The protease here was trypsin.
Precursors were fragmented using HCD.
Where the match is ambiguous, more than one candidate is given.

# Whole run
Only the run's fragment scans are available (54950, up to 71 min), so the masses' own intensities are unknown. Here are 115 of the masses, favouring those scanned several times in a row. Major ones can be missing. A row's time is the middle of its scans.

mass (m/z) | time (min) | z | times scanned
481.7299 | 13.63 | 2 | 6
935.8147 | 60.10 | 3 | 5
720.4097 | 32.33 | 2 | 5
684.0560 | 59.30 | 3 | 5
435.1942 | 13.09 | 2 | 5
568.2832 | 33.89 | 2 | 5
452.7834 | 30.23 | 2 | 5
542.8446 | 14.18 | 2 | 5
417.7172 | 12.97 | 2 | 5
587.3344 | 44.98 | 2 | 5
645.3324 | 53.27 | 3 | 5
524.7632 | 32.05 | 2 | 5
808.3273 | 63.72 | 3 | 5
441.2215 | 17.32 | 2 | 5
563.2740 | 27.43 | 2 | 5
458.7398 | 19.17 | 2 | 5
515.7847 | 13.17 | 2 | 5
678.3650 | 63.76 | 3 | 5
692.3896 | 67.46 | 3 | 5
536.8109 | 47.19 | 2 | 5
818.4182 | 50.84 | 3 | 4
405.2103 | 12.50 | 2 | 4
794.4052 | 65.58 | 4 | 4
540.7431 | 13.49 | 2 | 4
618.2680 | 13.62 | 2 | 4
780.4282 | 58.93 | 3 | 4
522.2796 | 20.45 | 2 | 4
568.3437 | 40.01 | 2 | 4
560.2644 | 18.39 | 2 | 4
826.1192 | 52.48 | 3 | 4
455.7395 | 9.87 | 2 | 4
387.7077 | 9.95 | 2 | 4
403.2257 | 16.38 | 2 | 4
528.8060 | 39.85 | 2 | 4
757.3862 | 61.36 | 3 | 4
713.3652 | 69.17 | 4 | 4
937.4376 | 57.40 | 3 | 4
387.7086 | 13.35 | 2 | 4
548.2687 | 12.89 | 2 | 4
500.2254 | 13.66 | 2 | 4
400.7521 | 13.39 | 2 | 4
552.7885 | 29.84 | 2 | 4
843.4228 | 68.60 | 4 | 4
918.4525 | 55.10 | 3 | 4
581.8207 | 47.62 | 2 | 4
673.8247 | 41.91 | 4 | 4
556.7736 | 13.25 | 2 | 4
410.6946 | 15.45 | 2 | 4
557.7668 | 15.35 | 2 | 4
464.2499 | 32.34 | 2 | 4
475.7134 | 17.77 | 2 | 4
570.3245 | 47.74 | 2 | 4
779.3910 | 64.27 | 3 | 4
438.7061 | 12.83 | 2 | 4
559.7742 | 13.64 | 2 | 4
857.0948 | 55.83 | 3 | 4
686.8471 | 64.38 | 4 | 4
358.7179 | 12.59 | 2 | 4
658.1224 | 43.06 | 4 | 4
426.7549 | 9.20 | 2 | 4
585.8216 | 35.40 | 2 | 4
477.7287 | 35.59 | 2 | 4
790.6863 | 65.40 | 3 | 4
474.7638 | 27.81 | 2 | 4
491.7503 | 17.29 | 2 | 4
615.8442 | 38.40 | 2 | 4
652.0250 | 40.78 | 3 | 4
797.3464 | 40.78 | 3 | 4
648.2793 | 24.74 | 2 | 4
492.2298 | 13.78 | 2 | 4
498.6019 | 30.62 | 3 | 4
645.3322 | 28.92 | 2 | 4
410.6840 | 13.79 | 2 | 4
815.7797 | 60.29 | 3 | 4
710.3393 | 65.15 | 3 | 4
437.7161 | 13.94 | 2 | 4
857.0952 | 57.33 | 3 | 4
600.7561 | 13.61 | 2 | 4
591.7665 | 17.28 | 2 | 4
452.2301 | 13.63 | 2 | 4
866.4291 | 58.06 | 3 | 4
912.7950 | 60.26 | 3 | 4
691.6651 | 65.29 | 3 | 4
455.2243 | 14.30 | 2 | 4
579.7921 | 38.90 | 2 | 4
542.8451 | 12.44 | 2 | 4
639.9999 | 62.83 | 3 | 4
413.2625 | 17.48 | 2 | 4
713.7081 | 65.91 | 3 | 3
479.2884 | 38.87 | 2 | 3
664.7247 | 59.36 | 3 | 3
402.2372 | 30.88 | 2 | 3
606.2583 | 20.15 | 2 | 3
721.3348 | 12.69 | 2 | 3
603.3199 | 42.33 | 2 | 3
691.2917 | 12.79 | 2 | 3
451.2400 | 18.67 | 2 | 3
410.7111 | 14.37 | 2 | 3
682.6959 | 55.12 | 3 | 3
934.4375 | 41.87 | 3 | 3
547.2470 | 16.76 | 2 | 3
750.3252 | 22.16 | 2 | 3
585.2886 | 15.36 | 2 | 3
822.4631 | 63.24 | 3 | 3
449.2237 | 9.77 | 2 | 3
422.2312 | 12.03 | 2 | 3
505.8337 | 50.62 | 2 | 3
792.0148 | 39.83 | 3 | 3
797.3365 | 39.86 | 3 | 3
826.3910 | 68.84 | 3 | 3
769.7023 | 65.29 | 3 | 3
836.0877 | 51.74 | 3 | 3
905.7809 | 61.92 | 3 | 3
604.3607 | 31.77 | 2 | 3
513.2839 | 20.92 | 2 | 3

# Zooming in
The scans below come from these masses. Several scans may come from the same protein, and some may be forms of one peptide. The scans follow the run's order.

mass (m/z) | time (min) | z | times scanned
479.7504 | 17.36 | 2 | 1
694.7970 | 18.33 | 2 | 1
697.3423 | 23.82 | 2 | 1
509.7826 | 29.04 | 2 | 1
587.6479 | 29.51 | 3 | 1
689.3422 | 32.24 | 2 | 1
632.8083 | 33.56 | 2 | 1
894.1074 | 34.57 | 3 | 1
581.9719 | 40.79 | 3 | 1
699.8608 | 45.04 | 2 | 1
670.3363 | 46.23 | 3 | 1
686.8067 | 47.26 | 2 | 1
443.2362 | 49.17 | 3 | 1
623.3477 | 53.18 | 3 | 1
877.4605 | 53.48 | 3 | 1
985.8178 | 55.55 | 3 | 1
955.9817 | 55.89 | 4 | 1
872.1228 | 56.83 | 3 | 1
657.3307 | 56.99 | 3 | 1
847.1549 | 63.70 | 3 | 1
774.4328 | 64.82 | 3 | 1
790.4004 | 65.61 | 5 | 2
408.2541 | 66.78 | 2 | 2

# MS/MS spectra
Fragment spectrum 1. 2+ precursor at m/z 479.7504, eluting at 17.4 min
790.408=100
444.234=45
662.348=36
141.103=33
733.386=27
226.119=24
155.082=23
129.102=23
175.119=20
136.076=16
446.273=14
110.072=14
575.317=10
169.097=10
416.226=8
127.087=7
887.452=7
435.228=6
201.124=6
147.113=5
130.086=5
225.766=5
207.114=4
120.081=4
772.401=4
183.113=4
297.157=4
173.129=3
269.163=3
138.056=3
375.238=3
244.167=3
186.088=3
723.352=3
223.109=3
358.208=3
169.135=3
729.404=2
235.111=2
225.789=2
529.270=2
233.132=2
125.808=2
Rank 1: APGASEASIR
Match confidence: confident, 99%
Alternative assignments: -
Explained peaks: y1 at 175.119 | y3 at 375.238 | y4 at 446.273 | y5 at 575.317 | y6 at 662.348 | y7 at 733.386 | y8 at 790.408 | y9^2 at 444.234 | b2 at 169.097 | b3 at 226.119 | b4 at 297.157 | y3-17 at 358.208 | y8-18 at 772.401 | y9-18^2 at 435.228 | a2 at 141.103 | a4 at 269.163 | int. PG-28 at 127.087 | int. PG at 155.082 | int. SI-28 at 173.129 | int. SI-18 at 183.113 | int. SI at 201.124

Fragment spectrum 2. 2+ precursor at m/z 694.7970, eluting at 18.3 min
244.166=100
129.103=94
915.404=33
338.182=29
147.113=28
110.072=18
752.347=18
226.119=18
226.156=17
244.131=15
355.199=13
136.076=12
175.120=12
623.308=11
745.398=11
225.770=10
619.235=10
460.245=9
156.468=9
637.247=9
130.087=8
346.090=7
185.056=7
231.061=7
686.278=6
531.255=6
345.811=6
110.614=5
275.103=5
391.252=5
Rank 1: DDDKYEYSEPK
Match confidence: confident, 99%
Alternative assignments: -
Explained peaks: y1 at 147.113 | y2 at 244.166 | y4 at 460.245 | y5 at 623.308 | y6 at 752.347 | y7 at 915.404 | b2 at 231.061 | b3 at 346.090 | b5 at 637.247 | y1-18 at 129.103 | y1-17 at 130.087 | y2-18 at 226.156 | y3-18 at 355.199 | b5-18 at 619.235 | precursor-17^2 at 686.278 | int. DK at 244.131 | imm. Y at 136.076

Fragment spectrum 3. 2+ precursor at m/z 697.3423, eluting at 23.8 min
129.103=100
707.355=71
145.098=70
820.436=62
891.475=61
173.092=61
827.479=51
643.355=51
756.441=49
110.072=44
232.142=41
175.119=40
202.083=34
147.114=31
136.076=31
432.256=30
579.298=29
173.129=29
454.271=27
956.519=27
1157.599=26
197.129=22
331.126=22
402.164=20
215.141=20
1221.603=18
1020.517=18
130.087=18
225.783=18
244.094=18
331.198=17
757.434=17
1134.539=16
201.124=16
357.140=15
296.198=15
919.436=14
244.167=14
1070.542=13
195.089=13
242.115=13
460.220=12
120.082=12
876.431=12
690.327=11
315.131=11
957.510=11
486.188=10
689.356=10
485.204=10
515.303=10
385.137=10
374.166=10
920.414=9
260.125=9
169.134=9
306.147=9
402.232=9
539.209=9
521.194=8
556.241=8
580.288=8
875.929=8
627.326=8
Rank 1: TASNEAIQM[Oxidation]SIGR
Match confidence: confident, 99%
Alternative assignments: -
Explained peaks: y1 at 175.119 | y2 at 232.142 | y4 at 432.256 | y5 at 579.298 | y6 at 707.355 | y7 at 820.436 | y8 at 891.475 | y9 at 1020.517 | y10 at 1134.539 | y11 at 1221.603 | b2 at 173.092 | b3 at 260.125 | b4 at 374.166 | y6-64 at 643.355 | y6-17 at 690.327 | y7-64 at 756.441 | y8-64 at 827.479 | y9-64 at 956.519 | y11-64 at 1157.599 | b3-18 at 242.115 | b4-17 at 357.140 | b5-18 at 485.204 | b5-17 at 486.188 | b6-18 at 556.241 | a2 at 145.098 | int. NEA at 315.131 | int. SNE at 331.126 | int. ASNE at 402.164 | int. AIQM[Oxidation] at 460.220

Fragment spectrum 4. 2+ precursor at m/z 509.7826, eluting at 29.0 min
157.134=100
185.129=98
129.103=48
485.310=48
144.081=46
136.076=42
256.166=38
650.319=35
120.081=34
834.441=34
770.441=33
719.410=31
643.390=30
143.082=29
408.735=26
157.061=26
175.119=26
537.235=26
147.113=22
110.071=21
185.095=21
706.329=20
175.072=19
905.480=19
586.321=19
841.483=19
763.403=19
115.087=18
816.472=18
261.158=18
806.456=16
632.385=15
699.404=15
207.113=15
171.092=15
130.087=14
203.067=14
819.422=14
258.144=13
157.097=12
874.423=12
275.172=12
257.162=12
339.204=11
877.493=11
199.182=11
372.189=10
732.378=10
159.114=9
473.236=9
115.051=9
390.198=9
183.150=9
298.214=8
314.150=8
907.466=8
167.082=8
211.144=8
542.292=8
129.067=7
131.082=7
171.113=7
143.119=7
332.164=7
Rank 1: LAALLM[Oxidation]ENK
Match confidence: confident, 99%
Alternative assignments: -
Explained peaks: y1 at 147.113 | y2 at 261.158 | y3 at 390.198 | y4 at 537.235 | y5 at 650.319 | y6 at 763.403 | y7 at 834.441 | y8 at 905.480 | b2 at 185.129 | b3 at 256.166 | y1-18 at 129.103 | y1-17 at 130.087 | y3-18 at 372.189 | y4-64 at 473.236 | y5-64 at 586.321 | y6-64 at 699.404 | y7-64 at 770.441 | y8-64 at 841.483 | a2 at 157.134 | int. ALL at 298.214

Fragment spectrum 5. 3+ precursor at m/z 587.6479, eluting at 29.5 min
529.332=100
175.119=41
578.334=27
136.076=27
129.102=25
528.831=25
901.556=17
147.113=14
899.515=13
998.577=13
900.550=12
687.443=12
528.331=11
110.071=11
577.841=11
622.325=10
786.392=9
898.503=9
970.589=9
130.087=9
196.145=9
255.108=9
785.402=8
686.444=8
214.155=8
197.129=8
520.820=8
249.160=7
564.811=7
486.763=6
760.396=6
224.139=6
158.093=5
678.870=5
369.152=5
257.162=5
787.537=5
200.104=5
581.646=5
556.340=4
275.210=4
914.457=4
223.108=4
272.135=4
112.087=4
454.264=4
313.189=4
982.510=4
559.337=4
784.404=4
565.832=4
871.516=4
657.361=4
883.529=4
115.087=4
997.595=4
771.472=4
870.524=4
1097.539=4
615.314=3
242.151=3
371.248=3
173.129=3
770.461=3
Rank 1: QLYIDGEWREPVKK
Match confidence: fairly confident, 90%
Alternative assignments: -
Explained peaks: y1 at 147.113 | y2 at 275.210 | y9^2 at 564.811 | y10^2 at 622.325 | y11^2 at 678.870 | y12^2 at 760.396 | b2 at 242.151 | y1-18 at 129.102 | y1-17 at 130.087 | b2-18 at 224.139 | b5-18 at 615.314 | a2 at 214.155 | precursor-18^3 at 581.646 | imm. R-17 at 112.087 | imm. Y at 136.076

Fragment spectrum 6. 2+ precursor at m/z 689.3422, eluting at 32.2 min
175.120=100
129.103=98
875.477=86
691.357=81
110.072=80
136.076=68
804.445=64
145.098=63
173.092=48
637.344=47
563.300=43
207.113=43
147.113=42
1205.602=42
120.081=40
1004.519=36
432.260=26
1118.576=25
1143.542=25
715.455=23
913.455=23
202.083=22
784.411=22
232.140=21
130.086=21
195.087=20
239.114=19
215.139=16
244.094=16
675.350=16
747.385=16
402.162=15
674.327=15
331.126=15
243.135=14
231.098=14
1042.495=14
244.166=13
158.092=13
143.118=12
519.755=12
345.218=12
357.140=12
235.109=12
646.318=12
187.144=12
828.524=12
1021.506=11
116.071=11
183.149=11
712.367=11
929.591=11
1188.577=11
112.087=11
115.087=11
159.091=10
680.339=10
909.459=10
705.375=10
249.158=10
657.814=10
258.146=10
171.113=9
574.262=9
Relative to scan 3, the neutral mass is about 16.00 Da lighter. Recurring here: that scan's b2, y1, y2 and y4. Moved by the same mass: scan 3's y5 to 563.300, y6 to 691.357, y7 to 804.445, y8 to 875.477, y9 to 1004.519.
Rank 1: TASNEAIQMSIGR
Match confidence: confident, 99%
Alternative assignments: -
Explained peaks: y1 at 175.120 | y2 at 232.140 | y3 at 345.218 | y4 at 432.260 | y5 at 563.300 | y6 at 691.357 | y7 at 804.445 | y8 at 875.477 | y9 at 1004.519 | y10 at 1118.576 | y11 at 1205.602 | b2 at 173.092 | y1-17 at 158.092 | y6-17 at 674.327 | y11-17 at 1188.577 | b4-17 at 357.140 | a2 at 145.098 | precursor-18^2 at 680.339 | int. IG-28 at 143.118 | int. IG at 171.113 | int. SN at 202.083 | int. NE at 244.094 | int. SIG at 258.146 | int. SNE at 331.126 | int. ASNE at 402.162 | imm. R-17 at 112.087

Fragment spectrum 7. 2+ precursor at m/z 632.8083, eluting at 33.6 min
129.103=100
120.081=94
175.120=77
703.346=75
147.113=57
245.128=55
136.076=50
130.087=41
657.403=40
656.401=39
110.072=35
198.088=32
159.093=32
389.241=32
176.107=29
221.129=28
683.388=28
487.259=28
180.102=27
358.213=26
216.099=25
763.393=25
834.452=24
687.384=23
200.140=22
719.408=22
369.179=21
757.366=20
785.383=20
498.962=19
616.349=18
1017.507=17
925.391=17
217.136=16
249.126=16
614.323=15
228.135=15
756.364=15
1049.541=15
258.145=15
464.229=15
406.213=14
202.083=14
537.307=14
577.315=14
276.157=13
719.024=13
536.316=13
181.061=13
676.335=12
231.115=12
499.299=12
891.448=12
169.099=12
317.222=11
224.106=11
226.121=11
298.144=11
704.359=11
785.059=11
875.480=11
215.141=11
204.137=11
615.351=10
Rank 1: GTNTQWIAMSR
Match confidence: leaning, 80%
Alternative assignments: -
Explained peaks: y1 at 175.120 | y4 at 464.229 | y5 at 577.315 | y6 at 763.393 | y7 at 891.448 | a3 at 245.128 | imm. W at 159.093

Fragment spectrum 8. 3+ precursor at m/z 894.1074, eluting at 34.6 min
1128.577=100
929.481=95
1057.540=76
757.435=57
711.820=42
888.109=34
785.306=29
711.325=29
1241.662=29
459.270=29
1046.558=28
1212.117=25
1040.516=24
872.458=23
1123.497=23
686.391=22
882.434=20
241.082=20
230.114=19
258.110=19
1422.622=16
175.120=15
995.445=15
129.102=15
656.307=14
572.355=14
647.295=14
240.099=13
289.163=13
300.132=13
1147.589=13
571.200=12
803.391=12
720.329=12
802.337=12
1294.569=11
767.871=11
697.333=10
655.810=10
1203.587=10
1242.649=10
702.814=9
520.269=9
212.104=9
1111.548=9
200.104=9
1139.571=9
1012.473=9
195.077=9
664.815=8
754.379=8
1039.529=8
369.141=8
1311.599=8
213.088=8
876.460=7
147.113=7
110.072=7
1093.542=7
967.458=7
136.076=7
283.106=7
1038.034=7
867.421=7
Rank 1: QEESDGRPLQGNQLAQGDANLGINR
Match confidence: confident, 99%
Alternative assignments: -
Explained peaks: y1 at 175.120 | y2 at 289.163 | y4 at 459.270 | y5 at 572.355 | y6 at 686.391 | y7 at 757.435 | y8 at 872.458 | y9 at 929.481 | y10 at 1057.540 | y11 at 1128.577 | y12 at 1241.662 | y20^2 at 1046.558 | y22^2 at 1147.589 | y23^2 at 1212.117 | b2 at 258.110 | b7 at 802.337 | b9 at 1012.473 | b12 at 1311.599 | b12^2 at 656.307 | b13^2 at 720.329 | y10-18 at 1039.529 | y10-17 at 1040.516 | y10-18^2 at 520.269 | y11-17 at 1111.548 | y23-17^2 at 1203.587 | b2-18 at 240.099 | b2-17 at 241.082 | b3-18 at 369.141 | b5-18 at 571.200 | b7-17 at 785.306 | b9-17 at 995.445 | b10-17 at 1123.497 | b12-17 at 1294.569 | b12-18^2 at 647.295 | b13-17 at 1422.622 | b13-18^2 at 711.325 | b13-17^2 at 711.820 | b14-18^2 at 767.871 | b15-18^2 at 803.391 | b16-18^2 at 867.421 | a2 at 230.114 | precursor-18^3 at 888.109 | int. AQ at 200.104 | int. QGN at 300.132

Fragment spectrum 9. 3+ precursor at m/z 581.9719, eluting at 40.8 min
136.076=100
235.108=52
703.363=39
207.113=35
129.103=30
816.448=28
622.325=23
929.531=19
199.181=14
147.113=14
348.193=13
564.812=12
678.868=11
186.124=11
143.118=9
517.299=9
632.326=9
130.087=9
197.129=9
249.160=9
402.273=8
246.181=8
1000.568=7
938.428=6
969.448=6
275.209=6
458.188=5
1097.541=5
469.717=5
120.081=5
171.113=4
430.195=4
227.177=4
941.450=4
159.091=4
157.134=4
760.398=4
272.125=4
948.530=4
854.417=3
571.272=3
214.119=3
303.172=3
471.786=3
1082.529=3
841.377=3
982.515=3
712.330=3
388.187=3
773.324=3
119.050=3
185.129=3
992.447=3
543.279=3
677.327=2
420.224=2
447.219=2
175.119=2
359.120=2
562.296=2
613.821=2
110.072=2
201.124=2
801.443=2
Compared with scan 5, the neutral mass is about 17.03 Da lighter. The peaks in common include scan 5's y1, y2, y9^2, y10^2, y11^2 and y12^2.
Rank 1: [Gln->pyro-Glu]-QLYIDGEWREPVKK
Match confidence: confident, 99%
Alternative assignments: -
Explained peaks: y1 at 147.113 | y2 at 275.209 | y9^2 at 564.812 | y10^2 at 622.325 | y11^2 at 678.868 | y12^2 at 760.398 | b3 at 388.187 | y1-18 at 129.103 | y1-17 at 130.087 | b2-18 at 207.113 | a2 at 197.129 | imm. Y at 136.076 | imm. W at 159.091
Probable second peptide in the scan: AVEWDAAWSK/2 at m/z 581.78, with b2 at 171.113 | y3 at 420.224 | y5 at 562.296 | y6 at 677.327 | y8 at 992.447

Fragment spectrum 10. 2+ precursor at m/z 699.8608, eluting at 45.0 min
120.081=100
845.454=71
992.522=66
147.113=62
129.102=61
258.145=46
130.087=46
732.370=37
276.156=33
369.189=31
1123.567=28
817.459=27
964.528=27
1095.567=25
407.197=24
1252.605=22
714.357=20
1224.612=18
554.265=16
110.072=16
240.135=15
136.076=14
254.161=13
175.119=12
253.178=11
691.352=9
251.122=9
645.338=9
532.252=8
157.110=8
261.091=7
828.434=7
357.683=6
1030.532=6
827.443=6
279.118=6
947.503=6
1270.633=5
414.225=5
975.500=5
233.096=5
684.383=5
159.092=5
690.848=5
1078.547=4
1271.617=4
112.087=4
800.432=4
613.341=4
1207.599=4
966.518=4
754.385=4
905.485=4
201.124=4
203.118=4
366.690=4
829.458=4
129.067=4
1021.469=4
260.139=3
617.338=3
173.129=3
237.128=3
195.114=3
Rank 1: RPDYISIFMEK
Match confidence: confident, 99%
Alternative assignments: -
Explained peaks: y1 at 147.113 | y2 at 276.156 | y3 at 407.197 | y4 at 554.265 | y6 at 754.385 | y8 at 1030.532 | b2 at 254.161 | b3 at 369.189 | b4 at 532.252 | b5 at 645.338 | b6 at 732.370 | b6^2 at 366.690 | b7 at 845.454 | b8 at 992.522 | b9 at 1123.567 | b10 at 1252.605 | y1-18 at 129.102 | y1-17 at 130.087 | y2-18 at 258.145 | b6-18 at 714.357 | b6-18^2 at 357.683 | b7-18 at 827.443 | b7-17 at 828.434 | b7-18^2 at 414.225 | b8-17 at 975.500 | a5 at 617.338 | a7 at 817.459 | a8 at 964.528 | a9 at 1095.567 | a10 at 1224.612 | precursor-18^2 at 690.848 | precursor-17^2 at 691.352 | int. IS-28 at 173.129 | int. IS at 201.124 | int. ME-28 at 233.096 | int. FM-28 at 251.122 | int. ME at 261.091 | int. FM at 279.118 | imm. R-17 at 112.087 | imm. F at 120.081 | imm. Y at 136.076

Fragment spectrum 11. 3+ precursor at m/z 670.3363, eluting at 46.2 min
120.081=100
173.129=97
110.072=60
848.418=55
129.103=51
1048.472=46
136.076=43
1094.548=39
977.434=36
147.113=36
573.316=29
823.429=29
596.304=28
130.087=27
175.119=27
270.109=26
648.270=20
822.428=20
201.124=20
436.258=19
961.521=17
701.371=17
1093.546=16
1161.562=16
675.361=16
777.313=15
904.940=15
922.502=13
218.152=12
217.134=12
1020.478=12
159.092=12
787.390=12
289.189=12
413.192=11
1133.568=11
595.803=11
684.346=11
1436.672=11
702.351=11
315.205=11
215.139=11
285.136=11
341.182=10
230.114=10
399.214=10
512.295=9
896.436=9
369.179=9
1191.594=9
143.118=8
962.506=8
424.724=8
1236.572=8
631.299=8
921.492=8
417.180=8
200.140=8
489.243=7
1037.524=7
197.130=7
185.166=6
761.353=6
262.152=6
Rank 1: SLGGRDFDEALFQHFAAK
Match confidence: confident, 99%
Alternative assignments: -
Explained peaks: y1 at 147.113 | y2 at 218.152 | y3 at 289.189 | y4 at 436.258 | y5 at 573.316 | y6 at 701.371 | y7^2 at 424.724 | y8 at 961.521 | y16^2 at 904.940 | b2 at 201.124 | b9 at 977.434 | b10 at 1048.472 | b11 at 1161.562 | b13 at 1436.672 | b16^2 at 896.436 | y1-18 at 129.103 | y1-17 at 130.087 | y2-18 at 200.140 | y6-17 at 684.346 | y13-17^2 at 761.353 | b6-17^2 at 285.136 | a2 at 173.129 | a10 at 1020.478 | a11 at 1133.568 | int. FQH at 413.192 | imm. H at 110.072 | imm. F at 120.081

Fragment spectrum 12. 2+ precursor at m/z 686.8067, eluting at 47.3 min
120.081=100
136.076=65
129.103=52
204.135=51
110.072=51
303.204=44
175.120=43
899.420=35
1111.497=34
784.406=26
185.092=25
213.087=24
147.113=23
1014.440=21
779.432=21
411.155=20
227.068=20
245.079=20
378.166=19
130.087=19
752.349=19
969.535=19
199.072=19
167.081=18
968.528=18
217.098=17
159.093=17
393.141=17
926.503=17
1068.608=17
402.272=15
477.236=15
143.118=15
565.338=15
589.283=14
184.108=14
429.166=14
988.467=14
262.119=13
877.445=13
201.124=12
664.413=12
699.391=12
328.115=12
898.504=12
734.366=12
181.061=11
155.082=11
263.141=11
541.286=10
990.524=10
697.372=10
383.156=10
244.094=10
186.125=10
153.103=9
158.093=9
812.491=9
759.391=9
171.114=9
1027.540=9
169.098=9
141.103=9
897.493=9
Rank 1: FNPDFYNWNR
Match confidence: confident, 99%
Alternative assignments: -
Explained peaks: y1 at 175.120 | y4 at 589.283 | y5 at 752.349 | y6 at 899.420 | y7 at 1014.440 | y8 at 1111.497 | b2 at 262.119 | y1-17 at 158.093 | imm. F at 120.081 | imm. Y at 136.076 | imm. W at 159.093
Probable second peptide in the scan: EDTTFDVYVVGK/2 at m/z 686.83, with y1 at 147.113 | y2 at 204.135 | b2 at 245.079 | y3 at 303.204 | y4 at 402.272 | y5 at 565.338 | y7 at 779.432 | y8 at 926.503

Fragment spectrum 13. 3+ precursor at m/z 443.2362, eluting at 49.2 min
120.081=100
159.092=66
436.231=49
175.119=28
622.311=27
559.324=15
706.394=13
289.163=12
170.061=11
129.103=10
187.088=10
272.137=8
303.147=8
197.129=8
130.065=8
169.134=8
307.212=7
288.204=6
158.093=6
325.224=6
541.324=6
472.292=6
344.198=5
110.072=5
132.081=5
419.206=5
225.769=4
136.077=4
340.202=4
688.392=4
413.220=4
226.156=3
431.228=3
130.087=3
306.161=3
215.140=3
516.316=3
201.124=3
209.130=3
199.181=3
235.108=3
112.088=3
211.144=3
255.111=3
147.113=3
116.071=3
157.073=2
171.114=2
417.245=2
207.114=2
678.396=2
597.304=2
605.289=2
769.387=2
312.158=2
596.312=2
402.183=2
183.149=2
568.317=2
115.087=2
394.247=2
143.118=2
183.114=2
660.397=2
Rank 1: KPVFSFWFNR
Match confidence: confident, 99%
Alternative assignments: -
Explained peaks: y1 at 175.119 | y2 at 289.163 | y3 at 436.231 | y4 at 622.311 | y5 at 769.387 | b2 at 226.156 | b3 at 325.224 | b4 at 472.292 | b5 at 559.324 | b6 at 706.394 | y1-17 at 158.093 | y2-17 at 272.137 | y3-17 at 419.206 | y4-17 at 605.289 | y4-17^2 at 303.147 | b2-17 at 209.130 | b3-18 at 307.212 | a6 at 678.396 | int. PV-28 at 169.134 | int. PV at 197.129 | int. FS-28 at 207.114 | int. FS at 235.108 | int. PVF at 344.198 | int. PVFS at 431.228 | imm. R-17 at 112.088 | imm. F at 120.081 | imm. W at 159.092

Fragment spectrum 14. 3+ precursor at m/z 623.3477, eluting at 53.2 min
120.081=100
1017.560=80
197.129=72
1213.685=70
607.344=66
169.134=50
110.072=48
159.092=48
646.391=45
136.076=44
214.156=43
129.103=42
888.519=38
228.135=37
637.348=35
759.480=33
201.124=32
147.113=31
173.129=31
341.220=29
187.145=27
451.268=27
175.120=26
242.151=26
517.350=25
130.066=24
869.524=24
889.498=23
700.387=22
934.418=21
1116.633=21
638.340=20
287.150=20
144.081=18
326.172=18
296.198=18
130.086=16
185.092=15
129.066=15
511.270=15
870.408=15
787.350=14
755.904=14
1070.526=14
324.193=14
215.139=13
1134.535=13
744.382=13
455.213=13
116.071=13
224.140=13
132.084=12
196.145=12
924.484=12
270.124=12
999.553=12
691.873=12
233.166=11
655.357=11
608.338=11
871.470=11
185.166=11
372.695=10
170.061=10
Rank 1: QLVQWPVEELETLRK
Match confidence: confident, 99%
Alternative assignments: -
Explained peaks: y1 at 147.113 | y4 at 517.350 | y5 at 646.391 | y6 at 759.480 | y7 at 888.519 | y8 at 1017.560 | y9 at 1116.633 | y10 at 1213.685 | y10^2 at 607.344 | y11^2 at 700.387 | b2 at 242.151 | b3 at 341.220 | b5 at 655.357 | y1-18 at 129.103 | y1-17 at 130.086 | y8-18 at 999.553 | y11-17^2 at 691.873 | y12-17^2 at 755.904 | b2-18 at 224.140 | b3-17 at 324.193 | b4-18 at 451.268 | b5-18 at 637.348 | b5-17 at 638.340 | a2 at 214.156 | int. PV-28 at 169.134 | int. TL-28 at 187.145 | int. PV at 197.129 | int. TL at 215.139 | int. VQ at 228.135 | int. PVE at 326.172 | int. PVEE at 455.213 | int. VQWP at 511.270 | imm. W at 159.092

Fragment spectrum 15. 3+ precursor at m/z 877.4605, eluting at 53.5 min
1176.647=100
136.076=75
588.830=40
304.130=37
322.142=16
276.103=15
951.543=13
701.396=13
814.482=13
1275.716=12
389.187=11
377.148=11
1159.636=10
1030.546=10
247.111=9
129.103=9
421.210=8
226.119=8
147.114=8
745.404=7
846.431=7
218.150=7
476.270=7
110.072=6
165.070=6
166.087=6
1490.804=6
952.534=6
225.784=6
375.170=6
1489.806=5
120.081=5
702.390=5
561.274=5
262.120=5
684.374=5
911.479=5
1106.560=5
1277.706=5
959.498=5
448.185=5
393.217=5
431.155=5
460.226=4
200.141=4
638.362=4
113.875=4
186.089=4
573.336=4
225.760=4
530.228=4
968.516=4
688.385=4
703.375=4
Rank 1: ASYVM[Oxidation]QLANFDVVPQHIQNQLAK
Match confidence: fairly confident, 90%
Alternative assignments: -
Explained peaks: y1 at 147.114 | y2 at 218.150 | y5 at 573.336 | y6 at 701.396 | y7 at 814.482 | y8 at 951.543 | y8^2 at 476.270 | y10 at 1176.647 | y10^2 at 588.830 | y11 at 1275.716 | y11^2 at 638.362 | y13 at 1489.806 | y13^2 at 745.404 | y16^2 at 911.479 | b3 at 322.142 | b4 at 421.210 | y1-18 at 129.103 | y2-18 at 200.141 | y6-17 at 684.374 | y10-17 at 1159.636 | y17-17^2 at 959.498 | b3-18 at 304.130 | a4 at 393.217 | int. AN at 186.089 | int. PQ at 226.119 | int. VM[Oxidation] at 247.111 | int. NF at 262.120 | int. M[Oxidation]Q at 276.103 | int. VM[Oxidation]Q at 375.170 | int. NFD at 377.148 | int. M[Oxidation]QL at 389.187 | int. ANFD at 448.185 | int. M[Oxidation]QLA at 460.226 | imm. H at 110.072 | imm. F at 120.081 | imm. Y at 136.076 | y13+i at 1490.804

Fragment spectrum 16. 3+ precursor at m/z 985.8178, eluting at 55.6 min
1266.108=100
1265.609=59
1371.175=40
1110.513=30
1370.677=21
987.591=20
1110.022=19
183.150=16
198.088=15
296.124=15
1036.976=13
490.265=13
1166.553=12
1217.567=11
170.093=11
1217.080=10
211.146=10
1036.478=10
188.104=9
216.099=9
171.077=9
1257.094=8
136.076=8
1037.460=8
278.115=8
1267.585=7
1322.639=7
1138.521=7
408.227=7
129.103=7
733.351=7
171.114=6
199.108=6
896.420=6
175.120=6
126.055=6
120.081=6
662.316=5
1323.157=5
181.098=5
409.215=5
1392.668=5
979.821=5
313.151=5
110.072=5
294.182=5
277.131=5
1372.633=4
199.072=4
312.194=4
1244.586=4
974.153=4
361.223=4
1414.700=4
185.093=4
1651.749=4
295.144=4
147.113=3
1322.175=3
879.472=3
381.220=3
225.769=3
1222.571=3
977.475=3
Rank 1: QSPLPTLFTYRPTWEGGQYAGDEVSR
Match confidence: confident, 99%
Alternative assignments: -
Explained peaks: y1 at 175.120 | y3 at 361.223 | y4 at 490.265 | y6 at 662.316 | y7 at 733.351 | y8 at 896.420 | y11 at 1138.521 | y15 at 1651.749 | y18^2 at 1036.478 | y19^2 at 1110.022 | y20^2 at 1166.553 | y21^2 at 1217.080 | y22^2 at 1265.609 | y24^2 at 1370.677 | b2 at 216.099 | b3 at 313.151 | y22-17^2 at 1257.094 | b2-18 at 198.088 | b2-17 at 199.072 | b3-18 at 295.144 | b3-17 at 296.124 | b4-18 at 408.227 | b4-17 at 409.215 | a2 at 188.104 | precursor-18^3 at 979.821 | int. PT-28 at 171.114 | int. PT-18 at 181.098 | int. PL-28 at 183.150 | int. SP at 185.093 | int. PT at 199.108 | int. PL at 211.146 | int. LPT-18 at 294.182 | int. LPT at 312.194 | imm. F at 120.081 | imm. Y at 136.076 | y18^2+i at 1036.976 | y22^2+i at 1266.108 | y24^2+i at 1371.175

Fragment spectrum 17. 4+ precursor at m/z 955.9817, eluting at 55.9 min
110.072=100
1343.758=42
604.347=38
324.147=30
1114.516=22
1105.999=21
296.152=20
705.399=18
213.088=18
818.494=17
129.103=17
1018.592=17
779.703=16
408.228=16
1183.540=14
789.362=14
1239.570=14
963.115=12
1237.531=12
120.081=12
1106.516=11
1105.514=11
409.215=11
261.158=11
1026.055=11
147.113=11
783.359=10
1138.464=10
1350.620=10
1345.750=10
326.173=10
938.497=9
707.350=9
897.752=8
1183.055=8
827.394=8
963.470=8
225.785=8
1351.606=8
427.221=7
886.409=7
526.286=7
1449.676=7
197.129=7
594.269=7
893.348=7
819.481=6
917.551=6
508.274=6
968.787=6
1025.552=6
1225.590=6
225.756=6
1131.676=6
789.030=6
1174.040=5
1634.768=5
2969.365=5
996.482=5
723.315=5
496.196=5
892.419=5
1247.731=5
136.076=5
Rank 1: HWGDNLNEGDVLVANHPSAGGSHLPDITVITPVFNK
Match confidence: confident, 99%
Alternative assignments: -
Explained peaks: y1 at 147.113 | y2 at 261.158 | y3 at 408.228 | y5 at 604.347 | y6 at 705.399 | y8 at 917.551 | y9 at 1018.592 | y10 at 1131.676 | y12 at 1343.758 | y20^2 at 1025.552 | b2 at 324.147 | b4 at 496.196 | b6 at 723.315 | b10 at 1138.464 | b11 at 1237.531 | b12 at 1350.620 | b13 at 1449.676 | b15 at 1634.768 | b16^2 at 886.409 | b22^2 at 1114.516 | b23^2 at 1183.055 | b23^3 at 789.030 | b24^2 at 1239.570 | b28^3 at 968.787 | b35^3 at 1225.590 | y1-18 at 129.103 | b22-18^2 at 1105.514 | b22-17^2 at 1105.999 | b23-18^2 at 1174.040 | a2 at 296.152 | int. PV at 197.129 | int. PD at 213.088 | int. LPD at 326.173 | int. PDIT at 427.221 | int. PDITV at 526.286 | imm. H at 110.072 | imm. F at 120.081 | b23^3+i at 789.362 | y20^2+i at 1026.055

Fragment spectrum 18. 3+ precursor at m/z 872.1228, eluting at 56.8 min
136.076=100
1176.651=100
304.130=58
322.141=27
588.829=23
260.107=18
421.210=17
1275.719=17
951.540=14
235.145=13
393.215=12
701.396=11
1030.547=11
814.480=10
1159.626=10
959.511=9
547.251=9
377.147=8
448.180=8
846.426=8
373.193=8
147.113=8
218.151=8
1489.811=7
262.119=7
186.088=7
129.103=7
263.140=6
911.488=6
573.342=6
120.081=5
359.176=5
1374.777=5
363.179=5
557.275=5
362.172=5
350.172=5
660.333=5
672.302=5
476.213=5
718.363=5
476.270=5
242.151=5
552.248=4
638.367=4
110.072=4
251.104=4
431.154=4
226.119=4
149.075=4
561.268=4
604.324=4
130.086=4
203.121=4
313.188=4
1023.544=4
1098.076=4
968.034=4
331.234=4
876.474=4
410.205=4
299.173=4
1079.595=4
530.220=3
Against scan 15, this peptide measures about 16.01 Da lighter. Shared peaks include scan 15's y8, y8^2, y10, y10^2, y11, y11^2, y13 and y16^2.
Rank 1: ASYVMQLANFDVVPQHIQNQLAK
Match confidence: confident, 99%
Alternative assignments: -
Explained peaks: y1 at 147.113 | y2 at 218.151 | y3 at 331.234 | y5 at 573.342 | y6 at 701.396 | y7 at 814.480 | y8 at 951.540 | y8^2 at 476.270 | y9 at 1079.595 | y10 at 1176.651 | y10^2 at 588.829 | y11 at 1275.719 | y11^2 at 638.367 | y12 at 1374.777 | y13 at 1489.811 | y16^2 at 911.488 | y17^2 at 968.034 | b3 at 322.141 | b4 at 421.210 | b5 at 552.248 | y1-18 at 129.103 | y1-17 at 130.086 | y10-17 at 1159.626 | y17-17^2 at 959.511 | y18-17^2 at 1023.544 | b3-18 at 304.130 | b8-18 at 846.426 | a4 at 393.215 | int. AN at 186.088 | int. PQ at 226.119 | int. YV-28 at 235.145 | int. QL at 242.151 | int. SY at 251.104 | int. MQ at 260.107 | int. NF at 262.119 | int. YV at 263.140 | int. LAN at 299.173 | int. QLA at 313.188 | int. SYV at 350.172 | int. VMQ at 359.176 | int. FDV at 362.172 | int. PQH at 363.179 | int. MQL at 373.193 | int. NFD at 377.147 | int. NFDV at 476.213 | int. PQHIQ at 604.324 | int. PQHIQN at 718.363 | imm. H at 110.072 | imm. F at 120.081 | imm. Y at 136.076

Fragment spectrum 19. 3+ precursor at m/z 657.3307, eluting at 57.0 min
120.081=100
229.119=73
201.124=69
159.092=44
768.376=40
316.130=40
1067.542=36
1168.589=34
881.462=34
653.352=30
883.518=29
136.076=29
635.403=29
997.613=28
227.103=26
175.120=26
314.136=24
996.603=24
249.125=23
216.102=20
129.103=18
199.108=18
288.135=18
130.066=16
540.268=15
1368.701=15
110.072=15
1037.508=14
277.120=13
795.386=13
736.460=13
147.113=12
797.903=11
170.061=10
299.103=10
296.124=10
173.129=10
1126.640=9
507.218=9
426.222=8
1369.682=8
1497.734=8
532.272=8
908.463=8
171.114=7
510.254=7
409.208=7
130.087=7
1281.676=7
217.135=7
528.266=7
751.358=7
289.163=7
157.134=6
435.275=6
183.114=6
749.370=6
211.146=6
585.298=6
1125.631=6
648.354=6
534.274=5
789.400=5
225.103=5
Rank 1: VEFPESLTWLDLNHNR
Match confidence: confident, 99%
Alternative assignments: -
Explained peaks: y1 at 175.120 | y2 at 289.163 | y3 at 426.222 | y4 at 540.268 | y5 at 653.352 | y6 at 768.376 | y7 at 881.462 | y8 at 1067.542 | y8^2 at 534.274 | y9 at 1168.589 | y10 at 1281.676 | y11 at 1368.701 | y13^2 at 797.903 | y13^3 at 532.272 | b2 at 229.119 | y6-17 at 751.358 | a2 at 201.124 | int. PE-28 at 199.108 | int. PE at 227.103 | int. TW at 288.135 | int. PES-18 at 296.124 | int. PES at 314.136 | int. PESLT at 528.266 | imm. H at 110.072 | imm. F at 120.081 | imm. W at 159.092
Probable second peptide in the scan: FEELNMDLFR/2 at m/z 657.31, with b2 at 277.120 | y3 at 435.275 | y6 at 795.386 | y7 at 908.463 | y8 at 1037.508

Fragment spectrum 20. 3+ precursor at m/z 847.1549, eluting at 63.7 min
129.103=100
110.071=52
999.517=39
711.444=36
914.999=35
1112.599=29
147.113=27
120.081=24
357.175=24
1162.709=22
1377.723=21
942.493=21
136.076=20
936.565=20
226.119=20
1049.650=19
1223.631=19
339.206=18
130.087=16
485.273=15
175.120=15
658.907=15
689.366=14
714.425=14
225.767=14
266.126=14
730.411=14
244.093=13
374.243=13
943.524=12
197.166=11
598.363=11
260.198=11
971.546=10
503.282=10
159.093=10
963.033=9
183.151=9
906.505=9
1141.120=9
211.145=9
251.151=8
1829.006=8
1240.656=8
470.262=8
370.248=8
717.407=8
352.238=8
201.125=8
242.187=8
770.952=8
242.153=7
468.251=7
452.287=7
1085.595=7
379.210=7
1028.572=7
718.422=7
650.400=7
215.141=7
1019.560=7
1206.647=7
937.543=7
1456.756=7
Rank 1: KLQDILPQIIHQLGPDNLENLK
Match confidence: fairly confident, 90%
Alternative assignments: -
Explained peaks: y1 at 147.113 | y2 at 260.198 | y3 at 374.243 | y4 at 503.282 | y6 at 730.411 | y8 at 942.493 | y9 at 999.517 | y10 at 1112.599 | y11 at 1240.656 | y12 at 1377.723 | y12^2 at 689.366 | y16 at 1829.006 | y16^2 at 914.999 | y17^2 at 971.546 | y19^2 at 1085.595 | b2 at 242.187 | b3 at 370.248 | b4 at 485.273 | b5 at 598.363 | b6 at 711.444 | b8 at 936.565 | b9 at 1049.650 | b10 at 1162.709 | b11^2 at 650.400 | b12^2 at 714.425 | b13^2 at 770.952 | y1-18 at 129.103 | y1-17 at 130.087 | y11-17 at 1223.631 | y17-17^2 at 963.033 | y18-17^2 at 1019.560 | y20-17^2 at 1141.120 | b3-18 at 352.238 | b4-17 at 468.251 | int. LP-28 at 183.151 | int. LP at 211.145 | int. PQ at 226.119 | int. LQ at 242.153 | int. QD at 244.093 | int. IH at 251.151 | int. HQ at 266.126 | int. LPQ at 339.206 | int. LQD at 357.175 | int. IHQ at 379.210 | int. ILPQ at 452.287 | int. LQDI at 470.262 | int. PQIIHQ at 717.407 | imm. H at 110.071

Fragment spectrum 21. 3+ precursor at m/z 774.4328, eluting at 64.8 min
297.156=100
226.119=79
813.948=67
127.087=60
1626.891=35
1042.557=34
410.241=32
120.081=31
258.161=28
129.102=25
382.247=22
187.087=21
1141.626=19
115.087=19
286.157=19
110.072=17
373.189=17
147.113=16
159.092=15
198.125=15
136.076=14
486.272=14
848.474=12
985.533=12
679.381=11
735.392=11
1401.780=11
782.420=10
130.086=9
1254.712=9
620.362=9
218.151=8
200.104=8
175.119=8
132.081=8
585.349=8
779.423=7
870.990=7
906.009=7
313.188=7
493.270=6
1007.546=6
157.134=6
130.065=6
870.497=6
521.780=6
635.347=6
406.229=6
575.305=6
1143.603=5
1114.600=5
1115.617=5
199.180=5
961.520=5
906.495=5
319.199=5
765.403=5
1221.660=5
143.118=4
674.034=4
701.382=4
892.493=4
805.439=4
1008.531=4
Rank 1: VWPQAIPQFLVGHLDTLSTAK
Match confidence: fairly confident, 90%
Alternative assignments: -
Explained peaks: y1 at 147.113 | y2 at 218.151 | y3 at 319.199 | y4 at 406.229 | y6 at 620.362 | y7 at 735.392 | y8 at 848.474 | y9 at 985.533 | y9^2 at 493.270 | y10 at 1042.557 | y10^2 at 521.780 | y11 at 1141.626 | y12 at 1254.712 | y13 at 1401.780 | y15 at 1626.891 | y15^2 at 813.948 | y16^2 at 870.497 | y17^2 at 906.009 | y19^3 at 679.381 | b2 at 286.157 | y1-18 at 129.102 | y1-17 at 130.086 | y15-17^2 at 805.439 | y18-17^2 at 961.520 | a2 at 258.161 | int. PQ-28 at 198.125 | int. QA at 200.104 | int. PQ at 226.119 | int. PQA at 297.156 | int. QAI at 313.188 | int. PQF at 373.189 | int. PQAI at 410.241 | int. IPQF at 486.272 | imm. H at 110.072 | imm. F at 120.081 | imm. W at 159.092

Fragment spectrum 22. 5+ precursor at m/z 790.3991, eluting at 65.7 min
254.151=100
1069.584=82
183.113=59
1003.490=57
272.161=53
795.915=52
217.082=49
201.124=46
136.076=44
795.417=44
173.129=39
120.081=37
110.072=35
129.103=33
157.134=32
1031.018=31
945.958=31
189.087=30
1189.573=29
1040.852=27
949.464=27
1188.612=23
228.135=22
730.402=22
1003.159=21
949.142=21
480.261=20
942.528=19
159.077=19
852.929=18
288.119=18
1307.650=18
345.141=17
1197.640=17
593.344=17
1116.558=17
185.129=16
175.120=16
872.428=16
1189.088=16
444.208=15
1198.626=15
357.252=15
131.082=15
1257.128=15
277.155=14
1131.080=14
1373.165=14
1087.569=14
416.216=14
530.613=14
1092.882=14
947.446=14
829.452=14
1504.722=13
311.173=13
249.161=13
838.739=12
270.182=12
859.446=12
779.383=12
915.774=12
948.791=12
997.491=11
Rank 1: ISALSEAGVIYVMTHDSIGLGEDGPTHQPIEHLASFR
Match confidence: confident, 99%
Alternative assignments: -
Explained peaks: y1 at 175.120 | y4 at 480.261 | y5 at 593.344 | y6 at 730.402 | y7 at 859.446 | y9 at 1069.584 | y10 at 1197.640 | y14^2 at 795.417 | y14^3 at 530.613 | y15^2 at 852.929 | y17^2 at 945.958 | y19^2 at 1031.018 | y20^2 at 1087.569 | y21^2 at 1131.080 | y25^2 at 1373.165 | y25^3 at 915.774 | y26^3 at 948.791 | y27^3 at 1003.159 | y28^3 at 1040.852 | y30^3 at 1092.882 | y31^3 at 1116.558 | b2 at 201.124 | b3 at 272.161 | b25^2 at 1257.128 | b26^2 at 1307.650 | b2-18 at 183.113 | b3-18 at 254.151 | a2 at 173.129 | int. SA-28 at 131.082 | int. AL-28 at 157.134 | int. SA at 159.077 | int. AL at 185.129 | int. SE-28 at 189.087 | int. SE at 217.082 | int. AGV at 228.135 | int. IY-28 at 249.161 | int. GVI at 270.182 | int. IY at 277.155 | int. SEA at 288.119 | int. SEAG at 345.141 | imm. H at 110.072 | imm. F at 120.081 | imm. Y at 136.076 | y14^2+i at 795.915 | y27^3+i at 1003.490

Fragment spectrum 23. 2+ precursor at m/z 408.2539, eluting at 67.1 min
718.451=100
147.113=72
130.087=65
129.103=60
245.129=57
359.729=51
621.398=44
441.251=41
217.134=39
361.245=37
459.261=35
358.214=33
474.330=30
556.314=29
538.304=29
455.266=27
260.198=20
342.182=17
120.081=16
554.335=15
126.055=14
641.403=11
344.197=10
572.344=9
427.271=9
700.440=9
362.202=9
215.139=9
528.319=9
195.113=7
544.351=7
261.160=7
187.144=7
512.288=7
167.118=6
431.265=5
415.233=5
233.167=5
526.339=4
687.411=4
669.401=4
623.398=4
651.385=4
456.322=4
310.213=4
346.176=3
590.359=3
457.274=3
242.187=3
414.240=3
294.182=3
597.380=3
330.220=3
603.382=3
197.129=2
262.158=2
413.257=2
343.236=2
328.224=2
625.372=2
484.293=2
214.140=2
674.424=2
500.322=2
Rank 1: PPFLTLK
Match confidence: confident, 99%
Alternative assignments: -
Explained peaks: y1 at 147.113 | y2 at 260.198 | y3 at 361.245 | y4 at 474.330 | y5 at 621.398 | y6 at 718.451 | y6^2 at 359.729 | b2 at 195.113 | b3 at 342.182 | b4 at 455.266 | b5 at 556.314 | b6 at 669.401 | y1-18 at 129.103 | y1-17 at 130.087 | y2-18 at 242.187 | y3-18 at 343.236 | y4-18 at 456.322 | y5-18 at 603.382 | y6-18 at 700.440 | b5-18 at 538.304 | b6-18 at 651.385 | a2 at 167.118 | a4 at 427.271 | a5 at 528.319 | a6 at 641.403 | int. LT-28 at 187.144 | int. LT-18 at 197.129 | int. LT at 215.139 | int. PF-28 at 217.134 | int. FL-28 at 233.167 | int. PF at 245.129 | int. FL at 261.160 | int. LTL-18 at 310.213 | int. LTL at 328.224 | int. PFL at 358.214 | int. PFLT at 459.261 | int. PFLTL at 572.344 | imm. F at 120.081

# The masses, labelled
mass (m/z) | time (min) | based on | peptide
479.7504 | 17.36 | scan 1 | APGASEASIR
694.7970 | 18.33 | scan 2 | DDDKYEYSEPK
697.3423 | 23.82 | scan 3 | TASNEAIQM[Oxidation]SIGR
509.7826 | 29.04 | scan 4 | LAALLM[Oxidation]ENK
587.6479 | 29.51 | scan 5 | QLYIDGEWREPVKK
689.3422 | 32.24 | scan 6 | TASNEAIQMSIGR
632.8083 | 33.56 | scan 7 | GTNTQWIAMSR (uncertain)
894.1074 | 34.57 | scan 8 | QEESDGRPLQGNQLAQGDANLGINR
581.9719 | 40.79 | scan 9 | [Gln->pyro-Glu]-QLYIDGEWREPVKK
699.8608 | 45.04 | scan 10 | RPDYISIFMEK
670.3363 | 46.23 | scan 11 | SLGGRDFDEALFQHFAAK
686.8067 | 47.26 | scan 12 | FNPDFYNWNR
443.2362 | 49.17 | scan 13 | KPVFSFWFNR
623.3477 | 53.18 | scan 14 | QLVQWPVEELETLRK
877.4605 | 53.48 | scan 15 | ASYVM[Oxidation]QLANFDVVPQHIQNQLAK
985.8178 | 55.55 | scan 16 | QSPLPTLFTYRPTWEGGQYAGDEVSR
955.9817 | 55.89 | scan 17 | HWGDNLNEGDVLVANHPSAGGSHLPDITVITPVFNK
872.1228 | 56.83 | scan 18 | ASYVMQLANFDVVPQHIQNQLAK
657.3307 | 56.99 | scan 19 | VEFPESLTWLDLNHNR
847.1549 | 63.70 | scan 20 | KLQDILPQIIHQLGPDNLENLK
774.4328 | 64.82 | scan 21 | VWPQAIPQFLVGHLDTLSTAK
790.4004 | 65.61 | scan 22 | ISALSEAGVIYVMTHDSIGLGEDGPTHQPIEHLASFR
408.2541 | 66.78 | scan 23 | PPFLTLK